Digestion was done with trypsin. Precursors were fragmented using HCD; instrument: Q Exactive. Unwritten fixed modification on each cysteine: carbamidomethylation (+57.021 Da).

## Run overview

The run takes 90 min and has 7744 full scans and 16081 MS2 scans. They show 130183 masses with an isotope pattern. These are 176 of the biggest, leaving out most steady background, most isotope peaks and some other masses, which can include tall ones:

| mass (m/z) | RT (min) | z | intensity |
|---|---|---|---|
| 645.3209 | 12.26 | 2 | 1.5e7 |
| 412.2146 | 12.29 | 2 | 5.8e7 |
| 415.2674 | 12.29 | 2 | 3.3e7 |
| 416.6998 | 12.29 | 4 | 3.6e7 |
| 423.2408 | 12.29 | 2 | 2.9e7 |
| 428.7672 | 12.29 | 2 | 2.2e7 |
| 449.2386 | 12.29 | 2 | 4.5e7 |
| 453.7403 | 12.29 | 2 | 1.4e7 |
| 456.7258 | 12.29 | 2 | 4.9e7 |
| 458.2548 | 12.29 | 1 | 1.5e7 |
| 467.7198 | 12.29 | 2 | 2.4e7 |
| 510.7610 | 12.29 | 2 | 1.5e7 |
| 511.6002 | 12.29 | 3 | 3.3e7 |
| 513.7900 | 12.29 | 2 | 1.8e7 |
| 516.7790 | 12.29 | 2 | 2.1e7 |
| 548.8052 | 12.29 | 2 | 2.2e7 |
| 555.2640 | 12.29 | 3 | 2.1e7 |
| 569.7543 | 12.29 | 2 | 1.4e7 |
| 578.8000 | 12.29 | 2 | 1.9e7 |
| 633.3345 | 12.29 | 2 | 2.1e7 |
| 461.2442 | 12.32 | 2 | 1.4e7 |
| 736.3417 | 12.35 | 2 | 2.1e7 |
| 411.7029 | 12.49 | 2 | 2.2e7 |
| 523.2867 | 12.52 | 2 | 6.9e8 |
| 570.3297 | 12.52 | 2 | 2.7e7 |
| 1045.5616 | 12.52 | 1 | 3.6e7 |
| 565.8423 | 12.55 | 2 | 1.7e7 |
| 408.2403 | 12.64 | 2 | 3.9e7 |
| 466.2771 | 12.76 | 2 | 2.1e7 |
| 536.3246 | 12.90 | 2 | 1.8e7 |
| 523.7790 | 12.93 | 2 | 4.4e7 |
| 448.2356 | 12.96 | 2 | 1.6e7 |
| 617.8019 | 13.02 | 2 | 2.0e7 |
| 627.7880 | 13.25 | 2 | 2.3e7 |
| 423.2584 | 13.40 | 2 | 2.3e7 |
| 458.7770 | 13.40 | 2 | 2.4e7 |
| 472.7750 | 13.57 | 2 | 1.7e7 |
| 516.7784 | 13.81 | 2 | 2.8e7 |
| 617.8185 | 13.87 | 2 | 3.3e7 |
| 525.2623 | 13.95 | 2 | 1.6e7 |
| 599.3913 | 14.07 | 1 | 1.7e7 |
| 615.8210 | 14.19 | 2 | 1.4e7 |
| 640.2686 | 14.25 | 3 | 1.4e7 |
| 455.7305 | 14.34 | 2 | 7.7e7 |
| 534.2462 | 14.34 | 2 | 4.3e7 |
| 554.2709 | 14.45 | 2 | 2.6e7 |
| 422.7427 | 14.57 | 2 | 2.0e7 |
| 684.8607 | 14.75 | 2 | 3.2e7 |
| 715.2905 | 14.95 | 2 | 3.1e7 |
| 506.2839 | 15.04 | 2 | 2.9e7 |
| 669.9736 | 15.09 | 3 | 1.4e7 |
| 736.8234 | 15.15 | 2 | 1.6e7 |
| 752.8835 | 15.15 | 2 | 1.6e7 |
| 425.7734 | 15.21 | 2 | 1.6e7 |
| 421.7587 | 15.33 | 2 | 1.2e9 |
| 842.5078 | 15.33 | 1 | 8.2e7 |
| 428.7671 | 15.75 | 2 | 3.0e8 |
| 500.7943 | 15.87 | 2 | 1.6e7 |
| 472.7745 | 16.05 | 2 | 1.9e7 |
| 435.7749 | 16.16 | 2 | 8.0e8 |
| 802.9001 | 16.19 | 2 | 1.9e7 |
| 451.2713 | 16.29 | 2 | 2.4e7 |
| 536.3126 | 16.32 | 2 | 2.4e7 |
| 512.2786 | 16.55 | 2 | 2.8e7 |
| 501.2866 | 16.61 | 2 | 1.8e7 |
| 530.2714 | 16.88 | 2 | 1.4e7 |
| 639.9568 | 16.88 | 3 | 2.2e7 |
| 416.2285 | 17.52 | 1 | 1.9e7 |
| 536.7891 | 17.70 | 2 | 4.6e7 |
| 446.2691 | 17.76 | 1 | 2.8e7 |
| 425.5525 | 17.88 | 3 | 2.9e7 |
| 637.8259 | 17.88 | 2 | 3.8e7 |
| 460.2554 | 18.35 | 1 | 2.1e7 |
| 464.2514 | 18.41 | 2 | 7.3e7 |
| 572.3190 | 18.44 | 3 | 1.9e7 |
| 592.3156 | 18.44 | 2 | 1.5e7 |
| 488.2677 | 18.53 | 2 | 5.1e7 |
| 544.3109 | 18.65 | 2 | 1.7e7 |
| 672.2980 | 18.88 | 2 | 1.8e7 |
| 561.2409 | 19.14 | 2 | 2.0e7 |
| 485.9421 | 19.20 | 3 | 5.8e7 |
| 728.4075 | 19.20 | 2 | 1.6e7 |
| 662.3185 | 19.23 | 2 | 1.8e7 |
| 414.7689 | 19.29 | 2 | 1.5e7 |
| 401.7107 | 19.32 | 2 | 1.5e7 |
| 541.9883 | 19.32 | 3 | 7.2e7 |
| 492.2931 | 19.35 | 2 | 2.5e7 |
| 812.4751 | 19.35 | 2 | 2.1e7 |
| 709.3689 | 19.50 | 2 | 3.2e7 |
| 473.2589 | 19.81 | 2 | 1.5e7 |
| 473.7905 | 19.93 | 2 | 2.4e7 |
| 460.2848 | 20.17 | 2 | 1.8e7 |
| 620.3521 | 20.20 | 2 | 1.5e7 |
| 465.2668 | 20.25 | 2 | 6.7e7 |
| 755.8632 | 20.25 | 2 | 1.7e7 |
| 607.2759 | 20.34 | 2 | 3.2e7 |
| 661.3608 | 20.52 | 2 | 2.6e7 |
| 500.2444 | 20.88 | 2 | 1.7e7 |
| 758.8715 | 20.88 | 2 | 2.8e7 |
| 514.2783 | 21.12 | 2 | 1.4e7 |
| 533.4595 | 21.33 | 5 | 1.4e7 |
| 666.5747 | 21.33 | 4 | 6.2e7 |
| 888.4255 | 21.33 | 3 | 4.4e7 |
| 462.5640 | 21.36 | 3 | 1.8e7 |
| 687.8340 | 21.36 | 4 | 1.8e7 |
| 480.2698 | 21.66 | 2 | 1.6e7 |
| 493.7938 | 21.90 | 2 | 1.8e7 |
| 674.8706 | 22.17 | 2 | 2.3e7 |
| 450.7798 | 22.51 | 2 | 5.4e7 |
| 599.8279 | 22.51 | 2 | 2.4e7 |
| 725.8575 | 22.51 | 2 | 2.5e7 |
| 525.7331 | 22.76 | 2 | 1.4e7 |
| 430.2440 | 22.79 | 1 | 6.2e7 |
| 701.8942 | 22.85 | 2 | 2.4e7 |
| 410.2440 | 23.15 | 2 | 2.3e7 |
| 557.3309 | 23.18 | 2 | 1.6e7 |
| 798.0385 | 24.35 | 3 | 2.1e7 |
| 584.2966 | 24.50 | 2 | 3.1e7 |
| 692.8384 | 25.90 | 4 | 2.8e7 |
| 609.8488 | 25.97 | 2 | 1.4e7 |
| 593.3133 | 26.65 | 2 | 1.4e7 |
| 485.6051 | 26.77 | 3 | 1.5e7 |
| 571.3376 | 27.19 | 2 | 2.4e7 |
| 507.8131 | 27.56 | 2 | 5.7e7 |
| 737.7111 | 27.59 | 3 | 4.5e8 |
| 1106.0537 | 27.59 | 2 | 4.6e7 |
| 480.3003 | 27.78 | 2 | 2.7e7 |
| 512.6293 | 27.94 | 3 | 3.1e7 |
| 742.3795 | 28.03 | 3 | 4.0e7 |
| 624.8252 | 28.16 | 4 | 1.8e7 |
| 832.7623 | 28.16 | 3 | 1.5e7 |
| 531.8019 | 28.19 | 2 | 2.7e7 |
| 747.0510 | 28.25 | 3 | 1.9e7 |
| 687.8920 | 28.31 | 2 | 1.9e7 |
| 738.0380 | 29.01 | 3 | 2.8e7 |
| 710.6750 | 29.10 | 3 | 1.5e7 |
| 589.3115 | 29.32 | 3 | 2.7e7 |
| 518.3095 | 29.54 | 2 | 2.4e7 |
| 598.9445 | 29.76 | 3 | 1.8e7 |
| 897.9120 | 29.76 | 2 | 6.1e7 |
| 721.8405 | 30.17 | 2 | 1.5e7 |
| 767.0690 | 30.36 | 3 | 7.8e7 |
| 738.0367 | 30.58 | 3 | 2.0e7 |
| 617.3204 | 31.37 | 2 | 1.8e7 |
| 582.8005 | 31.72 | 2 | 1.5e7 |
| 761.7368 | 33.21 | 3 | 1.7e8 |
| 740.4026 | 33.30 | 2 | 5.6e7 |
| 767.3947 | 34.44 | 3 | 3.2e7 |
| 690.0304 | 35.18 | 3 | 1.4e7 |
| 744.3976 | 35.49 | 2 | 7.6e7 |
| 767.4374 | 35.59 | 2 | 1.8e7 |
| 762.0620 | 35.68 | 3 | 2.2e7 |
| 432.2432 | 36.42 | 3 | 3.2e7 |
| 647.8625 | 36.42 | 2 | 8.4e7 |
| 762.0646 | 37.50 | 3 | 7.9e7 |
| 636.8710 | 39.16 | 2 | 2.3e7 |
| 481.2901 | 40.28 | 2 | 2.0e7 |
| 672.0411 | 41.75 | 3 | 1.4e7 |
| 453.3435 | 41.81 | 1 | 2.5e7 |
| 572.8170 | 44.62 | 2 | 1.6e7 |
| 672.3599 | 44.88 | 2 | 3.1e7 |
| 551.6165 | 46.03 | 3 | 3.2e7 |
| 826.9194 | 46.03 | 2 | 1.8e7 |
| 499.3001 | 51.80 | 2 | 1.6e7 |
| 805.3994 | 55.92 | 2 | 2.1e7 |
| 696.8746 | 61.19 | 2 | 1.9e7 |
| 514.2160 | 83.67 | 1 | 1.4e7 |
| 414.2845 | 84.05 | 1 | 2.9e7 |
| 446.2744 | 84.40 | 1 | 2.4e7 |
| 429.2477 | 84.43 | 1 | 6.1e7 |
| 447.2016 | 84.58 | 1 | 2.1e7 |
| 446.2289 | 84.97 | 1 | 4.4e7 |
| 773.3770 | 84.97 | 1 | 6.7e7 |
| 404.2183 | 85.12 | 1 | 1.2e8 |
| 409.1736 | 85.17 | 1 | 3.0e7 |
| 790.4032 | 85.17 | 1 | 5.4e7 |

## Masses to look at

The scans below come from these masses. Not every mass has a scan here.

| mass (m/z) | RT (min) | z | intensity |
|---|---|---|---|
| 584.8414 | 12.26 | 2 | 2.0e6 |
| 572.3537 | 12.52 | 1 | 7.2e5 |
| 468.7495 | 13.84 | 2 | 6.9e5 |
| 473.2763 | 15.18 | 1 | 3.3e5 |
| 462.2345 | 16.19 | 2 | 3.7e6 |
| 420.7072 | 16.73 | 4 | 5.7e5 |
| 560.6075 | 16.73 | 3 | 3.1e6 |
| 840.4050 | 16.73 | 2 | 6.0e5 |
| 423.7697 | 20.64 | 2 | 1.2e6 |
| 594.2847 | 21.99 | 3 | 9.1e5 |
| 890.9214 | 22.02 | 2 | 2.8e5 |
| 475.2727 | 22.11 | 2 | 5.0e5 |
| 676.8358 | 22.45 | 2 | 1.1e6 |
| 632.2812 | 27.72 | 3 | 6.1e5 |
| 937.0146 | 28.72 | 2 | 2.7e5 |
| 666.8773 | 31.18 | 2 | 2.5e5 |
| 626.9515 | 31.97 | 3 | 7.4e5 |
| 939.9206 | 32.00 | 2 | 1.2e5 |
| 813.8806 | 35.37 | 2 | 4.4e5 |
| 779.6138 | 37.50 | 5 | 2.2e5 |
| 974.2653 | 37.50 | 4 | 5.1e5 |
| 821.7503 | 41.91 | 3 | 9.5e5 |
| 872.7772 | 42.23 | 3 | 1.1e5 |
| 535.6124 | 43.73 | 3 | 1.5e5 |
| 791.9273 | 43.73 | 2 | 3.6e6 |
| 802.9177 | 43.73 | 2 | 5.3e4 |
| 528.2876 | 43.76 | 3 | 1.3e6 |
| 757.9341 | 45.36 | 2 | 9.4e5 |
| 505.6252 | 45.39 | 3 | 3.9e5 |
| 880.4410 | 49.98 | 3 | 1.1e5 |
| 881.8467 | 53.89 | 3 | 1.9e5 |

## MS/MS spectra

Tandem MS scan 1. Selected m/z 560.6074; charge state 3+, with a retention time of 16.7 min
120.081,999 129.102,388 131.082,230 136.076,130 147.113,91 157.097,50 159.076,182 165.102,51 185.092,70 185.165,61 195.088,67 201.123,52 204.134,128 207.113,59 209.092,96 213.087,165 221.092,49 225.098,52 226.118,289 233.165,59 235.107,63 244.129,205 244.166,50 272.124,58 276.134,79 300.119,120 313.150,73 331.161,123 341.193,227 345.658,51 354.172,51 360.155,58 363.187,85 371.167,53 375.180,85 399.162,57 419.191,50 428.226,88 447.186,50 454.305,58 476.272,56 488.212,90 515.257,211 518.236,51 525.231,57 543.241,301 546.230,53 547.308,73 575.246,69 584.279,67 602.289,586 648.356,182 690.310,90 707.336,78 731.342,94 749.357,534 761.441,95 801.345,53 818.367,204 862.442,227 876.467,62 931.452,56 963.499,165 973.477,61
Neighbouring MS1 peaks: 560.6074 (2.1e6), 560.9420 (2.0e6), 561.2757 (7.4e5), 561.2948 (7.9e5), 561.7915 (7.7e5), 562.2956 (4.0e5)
Fragment annotation: 120.08 immonium F, 129.10 y1-H2O, 147.11 y1, 157.10 internal SP-CO, 185.09 internal SP, 195.09 internal HG, 204.13 y2, 207.11 internal FS-CO, 213.09 internal PD, 225.10 internal SH, 226.12 b2-H2O, 235.11 internal FS, 244.13 b2, 272.12 b5(2+), 276.13 internal FQ, 300.12 internal SPD, 313.15 b3-H2O, 331.16 b3, 341.19 y3, 345.66 b6(2+), 360.16 internal PDF, 375.18 y7(2+), 399.16 internal SSSH, 428.23 y4, 447.19 internal SPDF, 488.21 internal PDFQ, 515.26 y5, 525.23 b5-H2O, 543.24 b5, 584.28 y6-H2O, 602.29 y6, 690.31 b6, 731.34 y7-H2O, 749.36 y7, 801.35 b7-NH3, 818.37 b7, 862.44 y8, 931.45 b8, 973.48 y9-NH3
Match: DKSPDFQLFSSSHGK
How sure: 0.99

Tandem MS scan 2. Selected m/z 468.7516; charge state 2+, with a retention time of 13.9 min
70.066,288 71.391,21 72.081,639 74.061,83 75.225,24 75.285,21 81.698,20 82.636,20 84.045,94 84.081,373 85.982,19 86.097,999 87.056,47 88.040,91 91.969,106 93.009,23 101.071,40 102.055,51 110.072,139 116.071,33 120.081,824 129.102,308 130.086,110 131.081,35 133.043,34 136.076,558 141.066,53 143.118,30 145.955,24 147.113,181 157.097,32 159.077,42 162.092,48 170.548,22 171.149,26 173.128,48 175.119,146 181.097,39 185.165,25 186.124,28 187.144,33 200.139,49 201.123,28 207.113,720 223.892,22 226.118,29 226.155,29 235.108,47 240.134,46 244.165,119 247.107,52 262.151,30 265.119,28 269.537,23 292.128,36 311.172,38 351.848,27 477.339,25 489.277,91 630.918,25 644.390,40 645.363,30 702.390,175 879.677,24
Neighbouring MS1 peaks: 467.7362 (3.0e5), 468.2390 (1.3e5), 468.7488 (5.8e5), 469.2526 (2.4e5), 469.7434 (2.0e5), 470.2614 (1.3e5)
Fragment annotation: none made
Match: not identified

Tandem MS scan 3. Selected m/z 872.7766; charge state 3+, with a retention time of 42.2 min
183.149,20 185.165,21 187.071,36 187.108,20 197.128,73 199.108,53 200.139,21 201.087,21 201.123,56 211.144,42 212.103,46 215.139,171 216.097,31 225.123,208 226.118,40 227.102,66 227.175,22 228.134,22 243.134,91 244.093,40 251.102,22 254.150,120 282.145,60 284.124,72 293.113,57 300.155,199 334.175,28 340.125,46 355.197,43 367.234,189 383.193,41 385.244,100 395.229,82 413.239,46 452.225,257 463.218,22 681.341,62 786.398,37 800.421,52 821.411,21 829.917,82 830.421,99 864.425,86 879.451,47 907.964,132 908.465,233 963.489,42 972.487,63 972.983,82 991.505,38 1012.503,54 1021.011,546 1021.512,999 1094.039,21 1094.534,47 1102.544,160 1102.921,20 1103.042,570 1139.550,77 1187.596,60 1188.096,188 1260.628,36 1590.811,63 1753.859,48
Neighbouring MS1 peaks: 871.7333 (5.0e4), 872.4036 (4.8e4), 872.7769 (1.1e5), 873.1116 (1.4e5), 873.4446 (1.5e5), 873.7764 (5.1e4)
Fragment annotation: 215.14 a2, 225.12 b2-H2O, 243.13 b2, 282.15 b3-H2O, 284.12 internal PEG, 300.16 b3, 334.18 internal GIY, 383.19 internal PEGV, 385.24 a4, 395.23 b4-H2O, 413.24 b4, 452.23 y3, 463.22 internal SFID, 786.40 y12(2+), 821.41 y13-NH3(2+), 829.92 y13(2+), 830.42 y13(2+) iso1, 879.45 y14(2+), 907.96 y15(2+), 908.47 y15(2+) iso1, 972.49 y16(2+), 972.98 y16(2+) iso1, 1012.50 y17-NH3(2+), 1021.01 y17(2+), 1021.51 y17(2+) iso1, 1102.54 y18(2+), 1139.55 y9, 1187.60 y20(2+)
Match: ELGIYPEGVSYLRPQSFIDNYR
How sure: 0.99

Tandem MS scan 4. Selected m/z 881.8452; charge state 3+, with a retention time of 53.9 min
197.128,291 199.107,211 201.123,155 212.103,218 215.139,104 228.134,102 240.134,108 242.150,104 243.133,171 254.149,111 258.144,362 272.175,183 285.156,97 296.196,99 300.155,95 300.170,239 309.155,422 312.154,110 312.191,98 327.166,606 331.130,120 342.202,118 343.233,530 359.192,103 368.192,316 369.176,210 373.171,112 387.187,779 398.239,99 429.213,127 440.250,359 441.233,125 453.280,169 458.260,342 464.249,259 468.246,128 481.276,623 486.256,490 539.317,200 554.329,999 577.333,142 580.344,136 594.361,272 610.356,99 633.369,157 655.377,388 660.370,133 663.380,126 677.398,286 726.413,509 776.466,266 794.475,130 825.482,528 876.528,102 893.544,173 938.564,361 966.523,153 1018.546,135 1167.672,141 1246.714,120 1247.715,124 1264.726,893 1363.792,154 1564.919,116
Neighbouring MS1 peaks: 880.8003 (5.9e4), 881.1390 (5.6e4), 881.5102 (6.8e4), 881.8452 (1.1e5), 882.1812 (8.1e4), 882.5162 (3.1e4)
Fragment annotation: 197.13 internal VP, 199.11 internal PT, 201.12 internal TV, 212.10 internal PN, 215.14 internal IT, 228.13 internal NI, 240.13 b3-H2O, 242.15 internal QL, 243.13 internal IE, 254.15 internal PVG, 258.14 b3, 285.16 internal GNI, 296.20 internal VPV, 300.16 internal GIE, 309.16 internal PNP, 327.17 internal PTQ, 342.20 internal IEV, 343.23 y3, 359.19 a4, 368.19 internal PVGN, 369.18 b4-H2O, 387.19 b4, 398.24 internal GNII, 440.25 y4-NH3, 458.26 a5, 468.25 b5-H2O, 481.28 internal PVGNI, 486.26 b5, 539.32 internal PTQLV, 554.33 y5, 594.36 internal PVGNII, 610.36 internal PTQLVA, 655.38 y6, 726.41 y7, 825.48 y8, 938.56 y9, 966.52 b10, 1167.67 y11, 1246.71 y12-H2O, 1247.72 y12-H2O iso1, 1264.73 y12, 1363.79 y13
Match: SGIEVPVGNIITVVPTQLVATPNPVK with an M+1 precursor
How sure: 0.99

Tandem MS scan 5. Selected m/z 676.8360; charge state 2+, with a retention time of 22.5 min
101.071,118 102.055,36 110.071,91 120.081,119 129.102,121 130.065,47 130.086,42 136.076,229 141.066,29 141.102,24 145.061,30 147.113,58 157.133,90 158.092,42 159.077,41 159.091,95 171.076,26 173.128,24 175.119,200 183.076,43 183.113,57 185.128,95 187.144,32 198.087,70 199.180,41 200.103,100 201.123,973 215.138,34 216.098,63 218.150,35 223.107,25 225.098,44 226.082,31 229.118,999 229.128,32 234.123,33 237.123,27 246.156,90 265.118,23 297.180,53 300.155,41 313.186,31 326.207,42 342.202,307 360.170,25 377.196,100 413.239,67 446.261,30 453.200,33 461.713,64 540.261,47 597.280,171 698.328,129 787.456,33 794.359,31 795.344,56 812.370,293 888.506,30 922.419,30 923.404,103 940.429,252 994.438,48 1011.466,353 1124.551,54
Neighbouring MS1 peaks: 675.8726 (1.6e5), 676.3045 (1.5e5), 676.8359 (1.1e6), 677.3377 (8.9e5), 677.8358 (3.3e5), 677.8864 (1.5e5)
Fragment annotation: 101.07 immonium Q, 136.08 immonium Y, 141.07 internal TG-H2O, 157.13 internal LA-CO, 158.09 y1-NH3, 159.08 internal TG, 175.12 y1, 185.13 internal LA, 198.09 internal NT-H2O, 200.10 internal AQ, 201.12 a2, 216.10 internal NT, 229.12 b2, 229.13 y2-NH3, 246.16 y2, 313.19 internal LAQ, 342.20 b3, 360.17 y3-NH3, 377.20 y3, 413.24 b4, 461.71 y8-H2O(2+), 540.26 y4, 597.28 y5, 698.33 y6, 794.36 y7-H2O, 795.34 y7-NH3, 812.37 y7, 922.42 y8-H2O, 923.40 y8-NH3, 940.43 y8, 994.44 y9-NH3, 1011.47 y9, 1124.55 y10
Match: DLLAQNTGYMAR
How sure: 0.99

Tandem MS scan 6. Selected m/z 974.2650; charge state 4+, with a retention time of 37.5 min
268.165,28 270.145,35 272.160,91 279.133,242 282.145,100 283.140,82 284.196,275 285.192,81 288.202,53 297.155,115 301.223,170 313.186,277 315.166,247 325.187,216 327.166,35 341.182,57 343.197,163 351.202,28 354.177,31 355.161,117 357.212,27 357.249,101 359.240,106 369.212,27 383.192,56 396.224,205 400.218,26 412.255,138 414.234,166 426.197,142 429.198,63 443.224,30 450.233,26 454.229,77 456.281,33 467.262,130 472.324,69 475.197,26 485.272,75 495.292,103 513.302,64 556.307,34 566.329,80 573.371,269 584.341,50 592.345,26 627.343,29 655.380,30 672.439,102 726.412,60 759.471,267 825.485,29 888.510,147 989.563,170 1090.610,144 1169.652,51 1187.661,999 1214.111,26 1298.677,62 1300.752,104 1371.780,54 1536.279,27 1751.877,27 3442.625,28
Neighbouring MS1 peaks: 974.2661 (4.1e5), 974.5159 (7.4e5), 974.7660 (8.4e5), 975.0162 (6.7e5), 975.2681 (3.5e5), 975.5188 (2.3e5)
Fragment annotation: 284.20 b3, 288.20 y2, 313.19 internal ALQ, 315.17 internal TAAA, 325.19 internal LQT-H2O, 343.20 internal LQT, 359.24 y3, 412.26 b4, 414.23 internal ALQT, 429.20 internal DEAL, 472.32 y4, 513.30 b5, 566.33 b6-H2O, 573.37 y5, 584.34 b6, 655.38 b7, 672.44 y6, 726.41 b8, 759.47 y7, 825.49 b9, 888.51 y8, 989.56 y9, 1090.61 y10, 1169.65 y11-H2O, 1187.66 y11, 1298.68 p(3+), 1300.75 y12, 1371.78 y13
Match: VALQTAAAVMGGTQSLHTNSRDEALALPTTESVTIALR
How sure: 0.99

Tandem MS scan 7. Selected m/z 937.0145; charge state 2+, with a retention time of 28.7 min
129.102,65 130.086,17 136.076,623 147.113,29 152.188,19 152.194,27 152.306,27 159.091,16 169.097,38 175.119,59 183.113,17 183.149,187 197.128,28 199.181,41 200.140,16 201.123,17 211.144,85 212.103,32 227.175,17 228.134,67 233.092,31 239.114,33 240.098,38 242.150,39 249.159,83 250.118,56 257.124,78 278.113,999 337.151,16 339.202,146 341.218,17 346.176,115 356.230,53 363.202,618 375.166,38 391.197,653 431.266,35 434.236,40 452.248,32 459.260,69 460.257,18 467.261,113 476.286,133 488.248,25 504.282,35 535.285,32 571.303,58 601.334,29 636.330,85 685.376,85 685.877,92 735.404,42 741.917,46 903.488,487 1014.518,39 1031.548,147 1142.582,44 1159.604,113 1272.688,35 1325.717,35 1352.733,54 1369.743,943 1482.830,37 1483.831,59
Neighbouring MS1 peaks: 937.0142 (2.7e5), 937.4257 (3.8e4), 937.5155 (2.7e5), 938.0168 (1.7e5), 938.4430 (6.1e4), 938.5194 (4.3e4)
Fragment annotation: 136.08 immonium Y, 169.10 internal PA, 175.12 y1, 183.11 internal VT-H2O, 183.15 internal IP-CO, 199.18 internal II-CO, 201.12 internal VT, 211.14 internal IP, 227.18 internal II, 242.15 internal IQ, 250.12 a3, 257.12 internal QQ, 278.11 b3, 339.20 internal PIQ, 363.20 a4, 391.20 b4, 434.24 y4, 452.25 y9(2+), 467.26 internal PIQQ, 476.29 a5, 504.28 b5, 535.29 y5, 571.30 y11-H2O(2+), 601.33 b6, 636.33 y6, 685.38 y13(2+), 685.88 y13(2+) iso1, 735.40 y7, 741.92 y14(2+), 903.49 y9, 1014.52 y10-NH3, 1031.55 y10, 1142.58 y11-NH3, 1159.60 y11, 1272.69 y12, 1369.74 y13, 1482.83 y14, 1483.83 y14 iso1
Match: GGYIIPIQQPAVTTTASR
How sure: 0.99

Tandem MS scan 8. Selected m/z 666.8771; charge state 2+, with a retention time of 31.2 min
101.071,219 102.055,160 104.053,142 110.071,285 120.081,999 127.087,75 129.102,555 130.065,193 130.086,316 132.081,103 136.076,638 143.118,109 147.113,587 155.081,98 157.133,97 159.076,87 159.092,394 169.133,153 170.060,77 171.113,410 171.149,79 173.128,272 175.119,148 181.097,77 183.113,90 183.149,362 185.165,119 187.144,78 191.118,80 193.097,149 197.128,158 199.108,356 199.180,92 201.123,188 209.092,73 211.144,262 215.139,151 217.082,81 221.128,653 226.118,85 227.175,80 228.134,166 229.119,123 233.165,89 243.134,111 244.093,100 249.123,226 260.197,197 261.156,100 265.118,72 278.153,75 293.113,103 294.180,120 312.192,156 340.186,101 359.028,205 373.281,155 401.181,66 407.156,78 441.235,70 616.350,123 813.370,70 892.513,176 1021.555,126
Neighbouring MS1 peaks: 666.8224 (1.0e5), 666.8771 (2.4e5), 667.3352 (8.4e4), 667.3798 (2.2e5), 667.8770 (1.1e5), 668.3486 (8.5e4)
Fragment annotation: 102.06 immonium E, 129.10 y1-H2O, 130.09 y1-NH3, 136.08 immonium Y, 147.11 y1, 171.11 a2, 181.10 b2-H2O, 199.11 b2, 260.20 y2, 294.18 b3-H2O, 312.19 b3, 340.19 internal PIE, 373.28 y3, 407.16 internal YEN, 441.24 b4, 616.35 y10(2+), 892.51 y7, 1021.56 y8
Match: TPIEYENILIK
How sure: 0.50
Next best: TPLEYENILIK (confidence 0.50)
These differ only by I and L, which have the same mass.

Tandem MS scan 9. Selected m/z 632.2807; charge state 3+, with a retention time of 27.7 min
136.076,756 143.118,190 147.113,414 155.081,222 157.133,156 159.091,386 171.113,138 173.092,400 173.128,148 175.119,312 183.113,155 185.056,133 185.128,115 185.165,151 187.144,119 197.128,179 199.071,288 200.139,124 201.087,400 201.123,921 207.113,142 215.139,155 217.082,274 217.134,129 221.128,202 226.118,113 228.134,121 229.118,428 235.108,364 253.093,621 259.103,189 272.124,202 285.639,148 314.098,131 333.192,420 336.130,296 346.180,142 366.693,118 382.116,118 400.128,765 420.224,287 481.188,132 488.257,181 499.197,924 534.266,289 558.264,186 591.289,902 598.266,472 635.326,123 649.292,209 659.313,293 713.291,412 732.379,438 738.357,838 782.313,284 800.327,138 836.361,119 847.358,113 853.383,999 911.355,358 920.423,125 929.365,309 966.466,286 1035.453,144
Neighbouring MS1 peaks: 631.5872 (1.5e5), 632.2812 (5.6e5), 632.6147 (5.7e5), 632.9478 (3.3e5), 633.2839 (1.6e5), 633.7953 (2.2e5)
Fragment annotation: 147.11 y1, 159.09 immonium W, 199.07 internal SE-H2O, 201.12 internal LD-CO, 217.08 internal SE, 229.12 internal LD, 253.09 b2, 259.10 internal GNS, 333.19 y2, 336.13 b3-CH4SO, 346.18 internal M[+15.9949]VV, 382.12 b3-H2O, 400.13 b3, 420.22 y3, 481.19 b4-H2O, 499.20 b4, 534.27 y4, 591.29 y5, 598.27 b5, 649.29 y11(2+), 713.29 b6, 738.36 y6, 782.31 b7-H2O, 800.33 b7, 836.36 y7-NH3, 853.38 y7, 911.36 b8-H2O, 929.37 b8, 966.47 y8
Match: DHM[+15.9949]VVDSELDFGNSWK
How sure: 0.99

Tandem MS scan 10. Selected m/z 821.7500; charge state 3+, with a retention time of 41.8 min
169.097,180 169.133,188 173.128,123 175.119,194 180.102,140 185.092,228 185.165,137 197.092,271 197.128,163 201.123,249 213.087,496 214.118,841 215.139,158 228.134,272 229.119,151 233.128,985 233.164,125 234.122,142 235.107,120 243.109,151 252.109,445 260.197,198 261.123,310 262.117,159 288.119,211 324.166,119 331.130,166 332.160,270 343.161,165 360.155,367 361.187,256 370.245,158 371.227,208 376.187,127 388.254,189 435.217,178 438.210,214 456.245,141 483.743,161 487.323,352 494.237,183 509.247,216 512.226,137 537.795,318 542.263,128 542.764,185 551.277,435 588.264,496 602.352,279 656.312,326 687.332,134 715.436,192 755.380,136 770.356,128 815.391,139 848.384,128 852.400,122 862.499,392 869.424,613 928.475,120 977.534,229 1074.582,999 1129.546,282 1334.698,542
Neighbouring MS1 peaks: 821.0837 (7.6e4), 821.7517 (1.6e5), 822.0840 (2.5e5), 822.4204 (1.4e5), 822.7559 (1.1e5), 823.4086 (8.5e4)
Fragment annotation: 185.09 internal PD-CO, 197.09 b2-NH3, 201.12 internal LD-CO, 213.09 internal PD, 214.12 b2, 228.13 internal VQ, 229.12 internal LD, 233.13 internal PY-CO, 234.12 internal NF-CO, 252.11 internal HN, 260.20 y2, 261.12 internal PY, 262.12 internal NF, 324.17 internal SVH, 343.16 internal DVQ, 360.16 internal PDF, 361.19 b3, 370.25 y3-H2O, 371.23 y3-NH3, 376.19 internal DFL, 388.25 y3, 435.22 b8(2+), 438.21 internal SVHN, 456.25 internal LDVQ, 483.74 b9(2+), 487.32 y4, 512.23 internal HNPY, 537.80 y9(2+), 588.26 internal PDFLD, 602.35 y5, 687.33 internal PDFLDV, 715.44 y6, 755.38 b7, 852.40 b8-NH3, 862.50 y7, 869.42 b8, 977.53 y8, 1074.58 y9, 1129.55 b10, 1334.70 y11
Match: VNFASVHNPYPYPDFLDVQLK
How sure: 0.98

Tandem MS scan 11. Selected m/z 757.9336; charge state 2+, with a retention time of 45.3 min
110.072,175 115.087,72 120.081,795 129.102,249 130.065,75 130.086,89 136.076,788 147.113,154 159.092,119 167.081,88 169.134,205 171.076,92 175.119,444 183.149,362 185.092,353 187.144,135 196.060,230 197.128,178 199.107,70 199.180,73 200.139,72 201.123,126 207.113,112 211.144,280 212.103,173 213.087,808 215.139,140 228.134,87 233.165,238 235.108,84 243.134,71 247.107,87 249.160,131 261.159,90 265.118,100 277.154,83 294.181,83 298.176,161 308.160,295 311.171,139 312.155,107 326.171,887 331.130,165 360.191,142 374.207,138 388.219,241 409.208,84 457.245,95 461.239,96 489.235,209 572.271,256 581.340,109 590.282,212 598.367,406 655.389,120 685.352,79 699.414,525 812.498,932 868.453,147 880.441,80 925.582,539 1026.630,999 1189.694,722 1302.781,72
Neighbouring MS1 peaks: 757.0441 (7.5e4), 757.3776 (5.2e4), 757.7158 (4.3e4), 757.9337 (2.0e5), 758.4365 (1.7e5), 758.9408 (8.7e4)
Fragment annotation: 136.08 immonium Y, 175.12 y1, 183.15 internal PI-CO, 185.09 a2, 187.14 internal TI-CO, 197.13 internal TI-H2O, 199.11 internal TP, 211.14 internal PI, 212.10 internal PN, 213.09 b2, 215.14 internal TI, 247.11 internal YT-H2O, 249.16 internal IY-CO, 265.12 internal YT, 277.15 internal IY, 298.18 a3, 308.16 b3-H2O, 311.17 internal PNV, 326.17 b3, 374.21 internal PIY, 461.24 a4, 489.24 b4, 572.27 b5-H2O, 581.34 y5-NH3, 590.28 b5, 598.37 y5, 685.35 b6-H2O, 699.41 y6, 812.50 y7, 925.58 y8, 1026.63 y9, 1189.69 y10, 1302.78 y11
Match: DPIYTIITPNVLR
How sure: 0.99

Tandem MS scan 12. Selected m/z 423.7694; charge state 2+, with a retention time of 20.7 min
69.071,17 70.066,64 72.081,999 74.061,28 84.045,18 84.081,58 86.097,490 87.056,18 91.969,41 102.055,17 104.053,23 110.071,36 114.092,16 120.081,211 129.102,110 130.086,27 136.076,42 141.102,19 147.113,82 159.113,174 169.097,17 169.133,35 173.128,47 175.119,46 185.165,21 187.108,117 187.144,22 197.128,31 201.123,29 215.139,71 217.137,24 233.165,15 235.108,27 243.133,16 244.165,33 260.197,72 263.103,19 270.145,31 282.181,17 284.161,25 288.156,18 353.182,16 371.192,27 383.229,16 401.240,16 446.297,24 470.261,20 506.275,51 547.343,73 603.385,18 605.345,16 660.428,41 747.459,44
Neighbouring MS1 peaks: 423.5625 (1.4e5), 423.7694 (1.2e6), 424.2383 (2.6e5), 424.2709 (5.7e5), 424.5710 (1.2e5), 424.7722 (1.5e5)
Fragment annotation: 72.08 immonium V, 74.06 immonium T, 84.08 immonium K-NH3, 86.10 immonium L/I, 129.10 y1-H2O, 130.09 y1-NH3, 147.11 y1, 159.11 a2, 169.10 b2-H2O, 173.13 internal SI-CO, 187.11 b2, 201.12 internal SI, 215.14 y4-NH3(2+), 260.20 y2, 270.15 internal TSV-H2O, 282.18 b3-H2O, 288.16 internal TSV, 383.23 b4-H2O, 401.24 b4, 446.30 y4, 470.26 b5-H2O, 547.34 y5, 660.43 y6, 747.46 y7
Match: VSITSVLK
How sure: 0.99

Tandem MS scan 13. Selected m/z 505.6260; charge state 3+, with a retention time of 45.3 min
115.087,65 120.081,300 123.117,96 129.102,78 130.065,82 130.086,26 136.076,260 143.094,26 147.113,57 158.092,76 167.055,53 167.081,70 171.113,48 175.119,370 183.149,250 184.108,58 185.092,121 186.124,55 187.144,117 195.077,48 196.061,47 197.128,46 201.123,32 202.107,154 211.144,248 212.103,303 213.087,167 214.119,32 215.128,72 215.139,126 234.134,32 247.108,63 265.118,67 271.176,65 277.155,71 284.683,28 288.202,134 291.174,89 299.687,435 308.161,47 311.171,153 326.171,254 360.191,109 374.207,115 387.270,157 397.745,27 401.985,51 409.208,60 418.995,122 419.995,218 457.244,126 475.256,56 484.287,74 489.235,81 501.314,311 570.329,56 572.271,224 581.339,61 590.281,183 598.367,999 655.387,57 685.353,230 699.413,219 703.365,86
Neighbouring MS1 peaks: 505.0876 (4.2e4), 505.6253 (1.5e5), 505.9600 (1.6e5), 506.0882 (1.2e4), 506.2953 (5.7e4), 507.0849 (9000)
The same neutral mass as scan 11, in a different charge state and at about the same time. Shared peaks include scan 11's b2, b3, b4, b5, y1, y5 and y6.
Fragment annotation: 136.08 immonium Y, 158.09 y1-NH3, 175.12 y1, 183.15 internal PI-CO, 184.11 internal PN-CO, 185.09 a2, 186.12 internal NV-CO, 187.14 internal TI-CO, 195.08 b2-H2O, 197.13 internal TI-H2O, 211.14 internal PI, 212.10 internal PN, 213.09 b2, 214.12 internal NV, 215.14 internal TI, 247.11 internal YT-H2O, 265.12 internal YT, 271.18 y2-NH3, 277.16 internal IY, 288.20 y2, 291.17 y5-NH3(2+), 299.69 y5(2+), 308.16 b3-H2O, 311.17 internal PNV, 326.17 b3, 374.21 internal PIY, 387.27 y3, 397.75 y7-H2O(2+), 475.26 internal PIYT, 484.29 y4-NH3, 489.24 b4, 501.31 y4, 572.27 b5-H2O, 581.34 y5-NH3, 590.28 b5, 598.37 y5, 685.35 b6-H2O, 699.41 y6, 703.37 b6
Match: DPIYTIITPNVLR
How sure: 0.99

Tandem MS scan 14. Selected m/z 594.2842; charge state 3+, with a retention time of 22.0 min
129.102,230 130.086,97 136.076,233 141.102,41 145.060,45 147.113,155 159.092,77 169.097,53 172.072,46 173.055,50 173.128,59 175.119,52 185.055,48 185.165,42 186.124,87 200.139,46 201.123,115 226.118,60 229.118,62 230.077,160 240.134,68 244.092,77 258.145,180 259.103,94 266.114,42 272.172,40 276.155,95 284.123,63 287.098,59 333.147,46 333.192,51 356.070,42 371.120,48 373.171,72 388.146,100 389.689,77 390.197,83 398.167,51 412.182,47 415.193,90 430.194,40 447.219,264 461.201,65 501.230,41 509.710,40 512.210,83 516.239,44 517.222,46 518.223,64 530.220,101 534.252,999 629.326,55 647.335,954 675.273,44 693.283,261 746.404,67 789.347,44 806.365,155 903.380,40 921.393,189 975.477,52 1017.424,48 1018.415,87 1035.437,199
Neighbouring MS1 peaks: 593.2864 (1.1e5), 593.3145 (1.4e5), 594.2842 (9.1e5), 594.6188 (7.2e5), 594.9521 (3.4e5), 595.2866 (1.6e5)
Fragment annotation: 129.10 y1-H2O, 130.09 y1-NH3, 136.08 immonium Y, 145.06 a2, 147.11 y1, 172.07 internal GN, 173.06 b2, 173.13 internal IS-CO, 201.12 internal IS, 229.12 internal LD, 230.08 internal DN, 244.09 internal NE, 258.15 y2-H2O, 259.10 a3, 276.16 y2, 287.10 b3, 373.17 y3-NH3, 388.15 internal SGNE, 390.20 y3, 398.17 b4-NH3, 415.19 b4, 430.19 y4-NH3, 447.22 y4, 461.20 b8(2+), 509.71 b9-NH3(2+), 512.21 b5-H2O, 516.24 y5-H2O, 517.22 y5-NH3, 518.22 b9(2+), 530.22 b5, 534.25 y5, 629.33 y6-H2O, 647.34 y6, 675.27 b6-H2O, 693.28 b6, 746.40 y7, 789.35 b7-NH3, 806.37 b7, 903.38 b8-H2O, 921.39 b8, 975.48 y9, 1017.42 b9-H2O, 1018.42 b9-NH3, 1035.44 b9
Match: N[+0.9840]GNKDYLDNVISGNEK
How sure: 0.95

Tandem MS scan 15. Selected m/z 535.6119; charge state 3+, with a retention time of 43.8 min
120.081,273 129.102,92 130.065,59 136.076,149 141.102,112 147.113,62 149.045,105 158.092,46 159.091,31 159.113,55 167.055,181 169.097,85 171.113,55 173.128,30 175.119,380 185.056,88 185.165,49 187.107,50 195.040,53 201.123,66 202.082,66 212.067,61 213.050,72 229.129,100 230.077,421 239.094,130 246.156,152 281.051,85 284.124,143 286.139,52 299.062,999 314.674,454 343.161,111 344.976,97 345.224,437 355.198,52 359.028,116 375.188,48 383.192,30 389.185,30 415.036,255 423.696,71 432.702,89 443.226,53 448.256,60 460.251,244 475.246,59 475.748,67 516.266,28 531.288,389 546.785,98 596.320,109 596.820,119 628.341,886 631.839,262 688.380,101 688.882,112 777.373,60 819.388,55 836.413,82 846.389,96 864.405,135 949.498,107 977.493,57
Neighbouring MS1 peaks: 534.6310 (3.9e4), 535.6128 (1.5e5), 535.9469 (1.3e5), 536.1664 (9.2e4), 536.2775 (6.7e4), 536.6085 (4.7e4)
Fragment annotation: 141.10 internal PA-CO, 158.09 y1-NH3, 169.10 internal PA, 171.11 internal AV, 173.13 internal SL-CO, 175.12 y1, 201.12 internal SL, 202.08 a2, 212.07 b2-H2O, 213.05 b2-NH3, 229.13 y2-NH3, 230.08 b2, 246.16 y2, 284.12 internal PAD, 286.14 internal ADV, 314.67 y6(2+), 343.16 b3, 345.22 y3, 383.19 internal PADV, 443.23 y4-NH3, 460.25 y4, 531.29 y5, 546.79 y10(2+), 596.32 y11(2+), 596.82 y11(2+) iso1, 628.34 y6, 631.84 y12(2+), 688.38 y13(2+), 688.88 y13(2+) iso1, 777.37 b7, 836.41 a8, 846.39 b8-H2O, 864.41 b8, 949.50 a9, 977.49 b9
Match: DNLAVLESLPADVAR with a sodium ion in place of a proton (+21.982 Da) (unlocalised)
How sure: 0.90

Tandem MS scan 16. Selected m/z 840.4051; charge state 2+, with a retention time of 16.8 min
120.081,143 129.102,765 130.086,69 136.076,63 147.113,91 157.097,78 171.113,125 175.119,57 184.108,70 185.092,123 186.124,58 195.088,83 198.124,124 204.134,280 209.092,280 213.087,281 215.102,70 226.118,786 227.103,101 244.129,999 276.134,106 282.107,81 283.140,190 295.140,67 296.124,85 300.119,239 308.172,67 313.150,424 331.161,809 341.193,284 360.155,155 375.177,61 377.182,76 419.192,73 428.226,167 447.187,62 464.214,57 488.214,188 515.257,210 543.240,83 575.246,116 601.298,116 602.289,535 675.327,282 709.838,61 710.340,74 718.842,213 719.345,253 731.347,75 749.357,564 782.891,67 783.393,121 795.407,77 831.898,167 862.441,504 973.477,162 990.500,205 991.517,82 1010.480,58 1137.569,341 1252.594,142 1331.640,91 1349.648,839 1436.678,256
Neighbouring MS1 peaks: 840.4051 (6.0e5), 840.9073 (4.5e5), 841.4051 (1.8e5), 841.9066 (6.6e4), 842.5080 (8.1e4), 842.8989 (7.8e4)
Same neutral mass as scan 1, in a different charge state and at about the same time. The peaks in common include scan 1's y1, y2, y3, y4, y5, y6, y7 and y8.
Fragment annotation: 120.08 immonium F, 129.10 y1-H2O, 130.09 y1-NH3, 147.11 y1, 157.10 internal SP-CO, 185.09 internal SP, 186.12 y2-H2O, 195.09 internal HG, 204.13 y2, 213.09 internal PD, 226.12 b2-H2O, 227.10 b2-NH3, 244.13 b2, 276.13 internal FQ, 282.11 internal SPD-H2O, 300.12 internal SPD, 313.15 b3-H2O, 331.16 b3, 341.19 y3, 360.16 internal PDF, 428.23 y4, 447.19 internal SPDF, 488.21 internal PDFQ, 515.26 y5, 543.24 b5, 601.30 internal PDFQL, 602.29 y6, 675.33 y12(2+), 709.84 y13-H2O(2+), 710.34 y13-H2O(2+) iso1, 718.84 y13(2+), 719.35 y13(2+) iso1, 731.35 y7-H2O, 749.36 y7, 782.89 y14(2+), 783.39 y14(2+) iso1, 831.90 p-NH3(2+), 862.44 y8, 973.48 y9-NH3, 990.50 y9, 1137.57 y10, 1252.59 b11, 1331.64 y12-H2O, 1349.65 y12, 1436.68 y13
Match: DKSPDFQLFSSSHGK
How sure: 0.99

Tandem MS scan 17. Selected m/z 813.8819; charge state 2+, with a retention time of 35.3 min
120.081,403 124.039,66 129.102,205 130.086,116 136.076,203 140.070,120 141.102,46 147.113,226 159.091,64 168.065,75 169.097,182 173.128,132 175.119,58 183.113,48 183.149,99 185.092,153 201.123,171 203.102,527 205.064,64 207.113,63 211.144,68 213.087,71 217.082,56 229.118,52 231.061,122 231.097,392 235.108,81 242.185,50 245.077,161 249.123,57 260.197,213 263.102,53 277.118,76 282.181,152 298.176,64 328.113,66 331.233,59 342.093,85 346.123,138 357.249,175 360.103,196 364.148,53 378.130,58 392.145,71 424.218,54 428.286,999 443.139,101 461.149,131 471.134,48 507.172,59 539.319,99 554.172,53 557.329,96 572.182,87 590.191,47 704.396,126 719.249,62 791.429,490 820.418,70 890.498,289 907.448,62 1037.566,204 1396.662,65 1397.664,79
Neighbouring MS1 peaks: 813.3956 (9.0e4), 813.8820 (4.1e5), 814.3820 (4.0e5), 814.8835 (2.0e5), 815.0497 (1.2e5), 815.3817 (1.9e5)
Fragment annotation: 120.08 immonium F, 129.10 y1-H2O, 130.09 y1-NH3, 141.10 internal PA-CO, 147.11 y1, 169.10 internal PA, 203.10 a2, 207.11 internal SF-CO, 213.09 b2-H2O, 217.08 internal ED-CO, 231.06 internal DD, 231.10 b2, 235.11 internal SF, 242.19 y2-H2O, 245.08 internal ED, 249.12 internal EF-CO, 260.20 y2, 277.12 internal EF, 282.18 internal PAL, 328.11 b3-H2O, 331.23 y3, 342.09 internal EDD-H2O, 346.12 b3, 360.10 internal EDD, 364.15 internal SFE, 392.15 internal DEF, 428.29 y4, 443.14 b4-H2O, 461.15 b4, 507.17 internal DDEF, 539.32 y5-H2O, 557.33 y5, 572.18 b5-H2O, 590.19 b5, 704.40 y6, 719.25 b6-H2O, 791.43 y7, 890.50 y8, 1037.57 y9, 1396.66 y12, 1397.66 y12 iso1
Match: TEDDEFVSFEPALK
How sure: 0.99

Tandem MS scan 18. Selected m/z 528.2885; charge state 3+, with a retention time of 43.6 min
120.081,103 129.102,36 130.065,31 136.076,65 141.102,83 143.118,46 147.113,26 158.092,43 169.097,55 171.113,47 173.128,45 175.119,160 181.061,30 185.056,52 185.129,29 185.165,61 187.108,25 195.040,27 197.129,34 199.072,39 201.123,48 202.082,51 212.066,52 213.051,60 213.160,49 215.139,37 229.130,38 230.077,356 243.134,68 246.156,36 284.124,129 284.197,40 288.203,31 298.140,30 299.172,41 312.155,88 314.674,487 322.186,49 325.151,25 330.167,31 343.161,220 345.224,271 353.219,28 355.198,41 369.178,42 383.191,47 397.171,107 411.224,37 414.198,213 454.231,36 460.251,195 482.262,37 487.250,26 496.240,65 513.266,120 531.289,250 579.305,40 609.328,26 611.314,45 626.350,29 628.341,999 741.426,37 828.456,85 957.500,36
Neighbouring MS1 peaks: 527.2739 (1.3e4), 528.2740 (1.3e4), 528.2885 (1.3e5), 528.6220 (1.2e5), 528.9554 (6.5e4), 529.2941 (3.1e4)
Against scan 15, this peptide measures about 21.97 Da lighter. Shared peaks include scan 15's b3, y1, y2, y3, y4, y5, y6 and y6(2+).
Fragment annotation: 141.10 internal PA-CO, 143.12 internal AV-CO, 158.09 y1-NH3, 169.10 internal PA, 171.11 internal AV, 173.13 internal SL-CO, 175.12 y1, 185.13 internal LA, 185.17 internal VL-CO, 201.12 internal SL, 202.08 a2, 212.07 b2-H2O, 213.05 b2-NH3, 213.16 internal VL, 215.14 internal LE-CO, 229.13 y2-NH3, 230.08 b2, 243.13 internal LE, 246.16 y2, 284.12 internal PAD, 284.20 internal LAV, 299.17 internal NLA, 312.16 internal LES-H2O, 314.67 y6(2+), 325.15 b3-H2O, 330.17 internal LES, 343.16 b3, 345.22 y3, 383.19 internal PADV, 397.17 b4-NH3, 414.20 b4, 454.23 internal PADVA, 460.25 y4, 496.24 b5-NH3, 513.27 b5, 531.29 y5, 609.33 b6-NH3, 611.31 y6-NH3, 626.35 b6, 628.34 y6, 741.43 y7, 828.46 y8, 957.50 y9
Match: DNLAVLESLPADVAR
How sure: 0.99

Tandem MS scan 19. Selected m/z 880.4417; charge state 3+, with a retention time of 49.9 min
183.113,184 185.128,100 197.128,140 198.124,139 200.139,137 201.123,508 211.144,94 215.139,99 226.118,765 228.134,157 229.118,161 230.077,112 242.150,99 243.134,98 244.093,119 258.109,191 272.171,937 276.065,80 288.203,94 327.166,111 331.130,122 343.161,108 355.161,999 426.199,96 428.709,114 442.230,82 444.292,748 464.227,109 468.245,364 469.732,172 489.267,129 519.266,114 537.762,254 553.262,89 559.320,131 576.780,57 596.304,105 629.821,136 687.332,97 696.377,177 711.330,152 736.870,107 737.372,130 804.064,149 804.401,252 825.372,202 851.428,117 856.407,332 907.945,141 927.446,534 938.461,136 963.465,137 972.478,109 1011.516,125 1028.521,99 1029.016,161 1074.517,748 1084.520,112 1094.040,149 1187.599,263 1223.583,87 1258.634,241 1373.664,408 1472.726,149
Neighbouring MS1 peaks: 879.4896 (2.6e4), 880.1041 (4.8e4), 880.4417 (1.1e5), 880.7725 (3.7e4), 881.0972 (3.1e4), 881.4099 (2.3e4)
Fragment annotation: 185.13 internal AI, 197.13 internal VP, 198.12 internal PQ-CO, 200.14 internal NL-CO, 201.12 a2, 215.14 internal EI-CO, 226.12 internal PQ, 228.13 internal NL, 229.12 b2, 230.08 internal DN, 242.15 internal IQ, 243.13 internal EI, 244.09 internal QD, 258.11 internal QE, 288.20 y2, 343.16 internal DNL, 355.16 internal PQE, 428.71 y7(2+), 442.23 internal DNLV, 444.29 y4, 464.23 y8(2+), 468.25 internal PQEI, 537.76 y9(2+), 559.32 y5, 596.30 internal PQEIQ, 629.82 y11(2+), 687.33 y12(2+), 696.38 y6, 711.33 internal PQEIQD, 736.87 y13(2+), 737.37 y13(2+) iso1, 804.06 y21(3+), 804.40 y21(3+) iso1, 856.41 y7, 907.95 y16(2+), 927.45 y8, 963.47 y17-NH3(2+), 1028.52 y18(2+), 1029.02 y18(2+) iso1, 1074.52 y9, 1084.52 y19-NH3(2+), 1187.60 y10, 1223.58 b22-H2O(2+), 1258.63 y11, 1373.66 y12, 1472.73 y13
Match: EVPQEIQDNLVDAIFACHDGVLR with an M+1 precursor
How sure: 0.95

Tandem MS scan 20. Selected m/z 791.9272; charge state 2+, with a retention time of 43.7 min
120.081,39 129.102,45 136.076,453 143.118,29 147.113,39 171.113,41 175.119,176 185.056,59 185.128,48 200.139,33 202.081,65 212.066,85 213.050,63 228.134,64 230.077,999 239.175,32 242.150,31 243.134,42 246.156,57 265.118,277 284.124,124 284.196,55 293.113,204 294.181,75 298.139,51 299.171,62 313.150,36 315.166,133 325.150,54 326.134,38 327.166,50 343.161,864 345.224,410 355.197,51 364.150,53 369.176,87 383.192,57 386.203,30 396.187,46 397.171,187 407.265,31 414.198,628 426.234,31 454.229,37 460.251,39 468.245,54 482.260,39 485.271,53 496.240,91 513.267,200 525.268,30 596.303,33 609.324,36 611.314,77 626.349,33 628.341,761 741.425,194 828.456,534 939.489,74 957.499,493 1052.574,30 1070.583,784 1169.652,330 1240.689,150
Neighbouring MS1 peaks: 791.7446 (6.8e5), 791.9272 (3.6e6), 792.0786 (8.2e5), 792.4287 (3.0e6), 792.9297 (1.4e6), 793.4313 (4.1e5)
The same neutral mass as scan 18, in a different charge state and at about the same time. The peaks in common include scan 18's y1, y2, y3, y4, y6, y7, y8 and y9.
Fragment annotation: 143.12 internal AV-CO, 171.11 internal AV, 175.12 y1, 185.13 internal LA, 200.14 internal NL-CO, 202.08 a2, 212.07 b2-H2O, 213.05 b2-NH3, 228.13 internal NL, 230.08 b2, 243.13 internal LE, 246.16 y2, 284.12 internal PAD, 284.20 internal LAV, 299.17 internal NLA, 315.17 a3, 325.15 b3-H2O, 326.13 b3-NH3, 343.16 b3, 345.22 y3, 383.19 internal PADV, 386.20 a4, 396.19 b4-H2O, 397.17 b4-NH3, 414.20 b4, 454.23 internal PADVA, 460.25 y4, 485.27 a5, 496.24 b5-NH3, 513.27 b5, 609.32 b6-NH3, 611.31 y6-NH3, 626.35 b6, 628.34 y6, 741.43 y7, 828.46 y8, 939.49 y9-H2O, 957.50 y9, 1070.58 y10, 1169.65 y11, 1240.69 y12
Match: DNLAVLESLPADVAR
How sure: 0.99

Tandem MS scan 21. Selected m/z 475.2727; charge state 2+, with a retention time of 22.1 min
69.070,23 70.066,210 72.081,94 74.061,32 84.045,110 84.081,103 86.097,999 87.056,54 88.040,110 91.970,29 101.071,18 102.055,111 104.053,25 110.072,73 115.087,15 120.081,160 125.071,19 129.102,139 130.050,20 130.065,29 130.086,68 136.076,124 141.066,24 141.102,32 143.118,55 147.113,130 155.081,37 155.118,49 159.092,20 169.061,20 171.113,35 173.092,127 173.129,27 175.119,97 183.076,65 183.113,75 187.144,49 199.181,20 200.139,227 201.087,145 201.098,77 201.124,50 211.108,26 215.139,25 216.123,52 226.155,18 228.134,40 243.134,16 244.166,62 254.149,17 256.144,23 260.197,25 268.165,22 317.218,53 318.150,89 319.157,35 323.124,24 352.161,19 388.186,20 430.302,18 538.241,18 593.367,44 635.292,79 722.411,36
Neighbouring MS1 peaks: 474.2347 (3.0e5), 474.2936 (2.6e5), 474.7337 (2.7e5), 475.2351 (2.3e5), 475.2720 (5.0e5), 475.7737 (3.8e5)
Fragment annotation: 84.05 immonium E-H2O, 84.08 immonium K-NH3, 86.10 immonium L/I, 87.06 a1, 102.06 immonium E, 129.10 y1-H2O, 130.09 y1-NH3, 136.08 immonium Y, 147.11 y1, 200.14 a2, 211.11 b2-NH3, 228.13 b2, 260.20 y2, 317.22 y3, 430.30 y4, 593.37 y5, 722.41 y6
Match: NLEYLGIK
How sure: 0.95

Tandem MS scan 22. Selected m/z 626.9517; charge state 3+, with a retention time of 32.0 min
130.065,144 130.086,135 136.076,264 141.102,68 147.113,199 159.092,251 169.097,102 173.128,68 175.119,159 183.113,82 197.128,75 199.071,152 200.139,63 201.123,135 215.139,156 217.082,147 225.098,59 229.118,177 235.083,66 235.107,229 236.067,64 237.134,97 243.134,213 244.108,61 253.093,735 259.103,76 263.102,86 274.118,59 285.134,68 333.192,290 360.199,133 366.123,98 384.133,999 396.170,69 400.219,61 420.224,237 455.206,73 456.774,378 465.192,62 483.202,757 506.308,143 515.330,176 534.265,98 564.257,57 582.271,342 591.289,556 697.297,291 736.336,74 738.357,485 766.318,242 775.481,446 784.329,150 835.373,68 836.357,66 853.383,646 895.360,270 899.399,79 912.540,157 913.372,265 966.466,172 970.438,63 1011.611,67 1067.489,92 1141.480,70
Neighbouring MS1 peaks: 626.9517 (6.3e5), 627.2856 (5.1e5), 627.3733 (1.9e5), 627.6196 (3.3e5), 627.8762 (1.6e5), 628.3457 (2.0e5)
Compared with scan 9, the neutral mass is about 15.99 Da lighter. The peaks in common include that scan's y1, y2, y3, y4, y5, y6, y7 and y8. Moved by the same mass: that scan's b3 to 384.13, b4 to 483.20, b5 to 582.27, b6 to 697.30, b7 to 784.33.
Fragment annotation: 130.09 y1-NH3, 147.11 y1, 159.09 immonium W, 199.07 internal SE-H2O, 201.12 internal LD-CO, 217.08 internal SE, 225.10 a2, 229.12 internal LD, 235.08 b2-H2O, 235.11 internal DF-CO, 253.09 b2, 259.10 internal GNS, 263.10 internal DF, 274.12 internal SW, 333.19 y2, 366.12 b3-H2O, 384.13 b3, 420.22 y3, 455.21 a4, 465.19 b4-H2O, 483.20 b4, 534.27 y4, 564.26 b5-H2O, 582.27 b5, 591.29 y5, 697.30 b6, 738.36 y6, 766.32 b7-H2O, 784.33 b7, 835.37 y7-H2O, 836.36 y7-NH3, 853.38 y7, 895.36 b8-H2O, 913.37 b8, 966.47 y8, 1141.48 b10
Match: DHMVVDSELDFGNSWK
How sure: 0.99
Probably co-isolated: LEVHFLGIGIR/2 at m/z 627.37, with 175.12 y1, 243.13 b2, 515.33 y5, 775.48 y7, 912.54 y8, 1011.61 y9

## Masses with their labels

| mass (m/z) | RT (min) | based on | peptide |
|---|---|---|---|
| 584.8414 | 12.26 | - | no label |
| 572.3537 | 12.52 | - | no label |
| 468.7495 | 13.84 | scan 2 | no label |
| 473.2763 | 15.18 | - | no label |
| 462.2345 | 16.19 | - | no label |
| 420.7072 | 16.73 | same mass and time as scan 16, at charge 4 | DKSPDFQLFSSSHGK |
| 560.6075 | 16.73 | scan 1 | DKSPDFQLFSSSHGK |
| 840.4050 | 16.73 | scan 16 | DKSPDFQLFSSSHGK |
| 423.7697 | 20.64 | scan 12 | VSITSVLK |
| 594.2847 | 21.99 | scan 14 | N[+0.9840]GNKDYLDNVISGNEK |
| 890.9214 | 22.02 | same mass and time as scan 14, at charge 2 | N[+0.9840]GNKDYLDNVISGNEK |
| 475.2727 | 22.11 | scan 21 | NLEYLGIK |
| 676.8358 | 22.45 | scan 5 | DLLAQNTGYMAR |
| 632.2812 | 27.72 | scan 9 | DHM[+15.9949]VVDSELDFGNSWK |
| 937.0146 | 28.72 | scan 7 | GGYIIPIQQPAVTTTASR |
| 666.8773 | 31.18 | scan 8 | TPIEYENILIK (I or L uncertain) |
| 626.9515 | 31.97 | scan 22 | DHMVVDSELDFGNSWK |
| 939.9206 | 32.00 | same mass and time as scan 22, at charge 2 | DHMVVDSELDFGNSWK |
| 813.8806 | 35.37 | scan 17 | TEDDEFVSFEPALK |
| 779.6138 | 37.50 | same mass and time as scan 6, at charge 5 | VALQTAAAVMGGTQSLHTNSRDEALALPTTESVTIALR |
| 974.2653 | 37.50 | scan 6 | VALQTAAAVMGGTQSLHTNSRDEALALPTTESVTIALR |
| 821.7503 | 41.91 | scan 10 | VNFASVHNPYPYPDFLDVQLK |
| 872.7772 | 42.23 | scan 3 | ELGIYPEGVSYLRPQSFIDNYR |
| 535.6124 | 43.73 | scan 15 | DNLAVLESLPADVAR and a sodium ion in place of a proton (+21.982 Da), position not fixed by the fragments |
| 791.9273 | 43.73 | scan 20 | DNLAVLESLPADVAR |
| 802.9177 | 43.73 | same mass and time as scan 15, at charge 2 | DNLAVLESLPADVAR with a sodium ion in place of a proton (+21.982 Da) (unlocalised) |
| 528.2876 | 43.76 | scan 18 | DNLAVLESLPADVAR |
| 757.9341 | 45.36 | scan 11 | DPIYTIITPNVLR |
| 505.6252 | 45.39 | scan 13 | DPIYTIITPNVLR |
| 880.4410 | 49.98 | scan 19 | EVPQEIQDNLVDAIFACHDGVLR with an M+1 precursor |
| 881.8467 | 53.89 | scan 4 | SGIEVPVGNIITVVPTQLVATPNPVK with an M+1 precursor |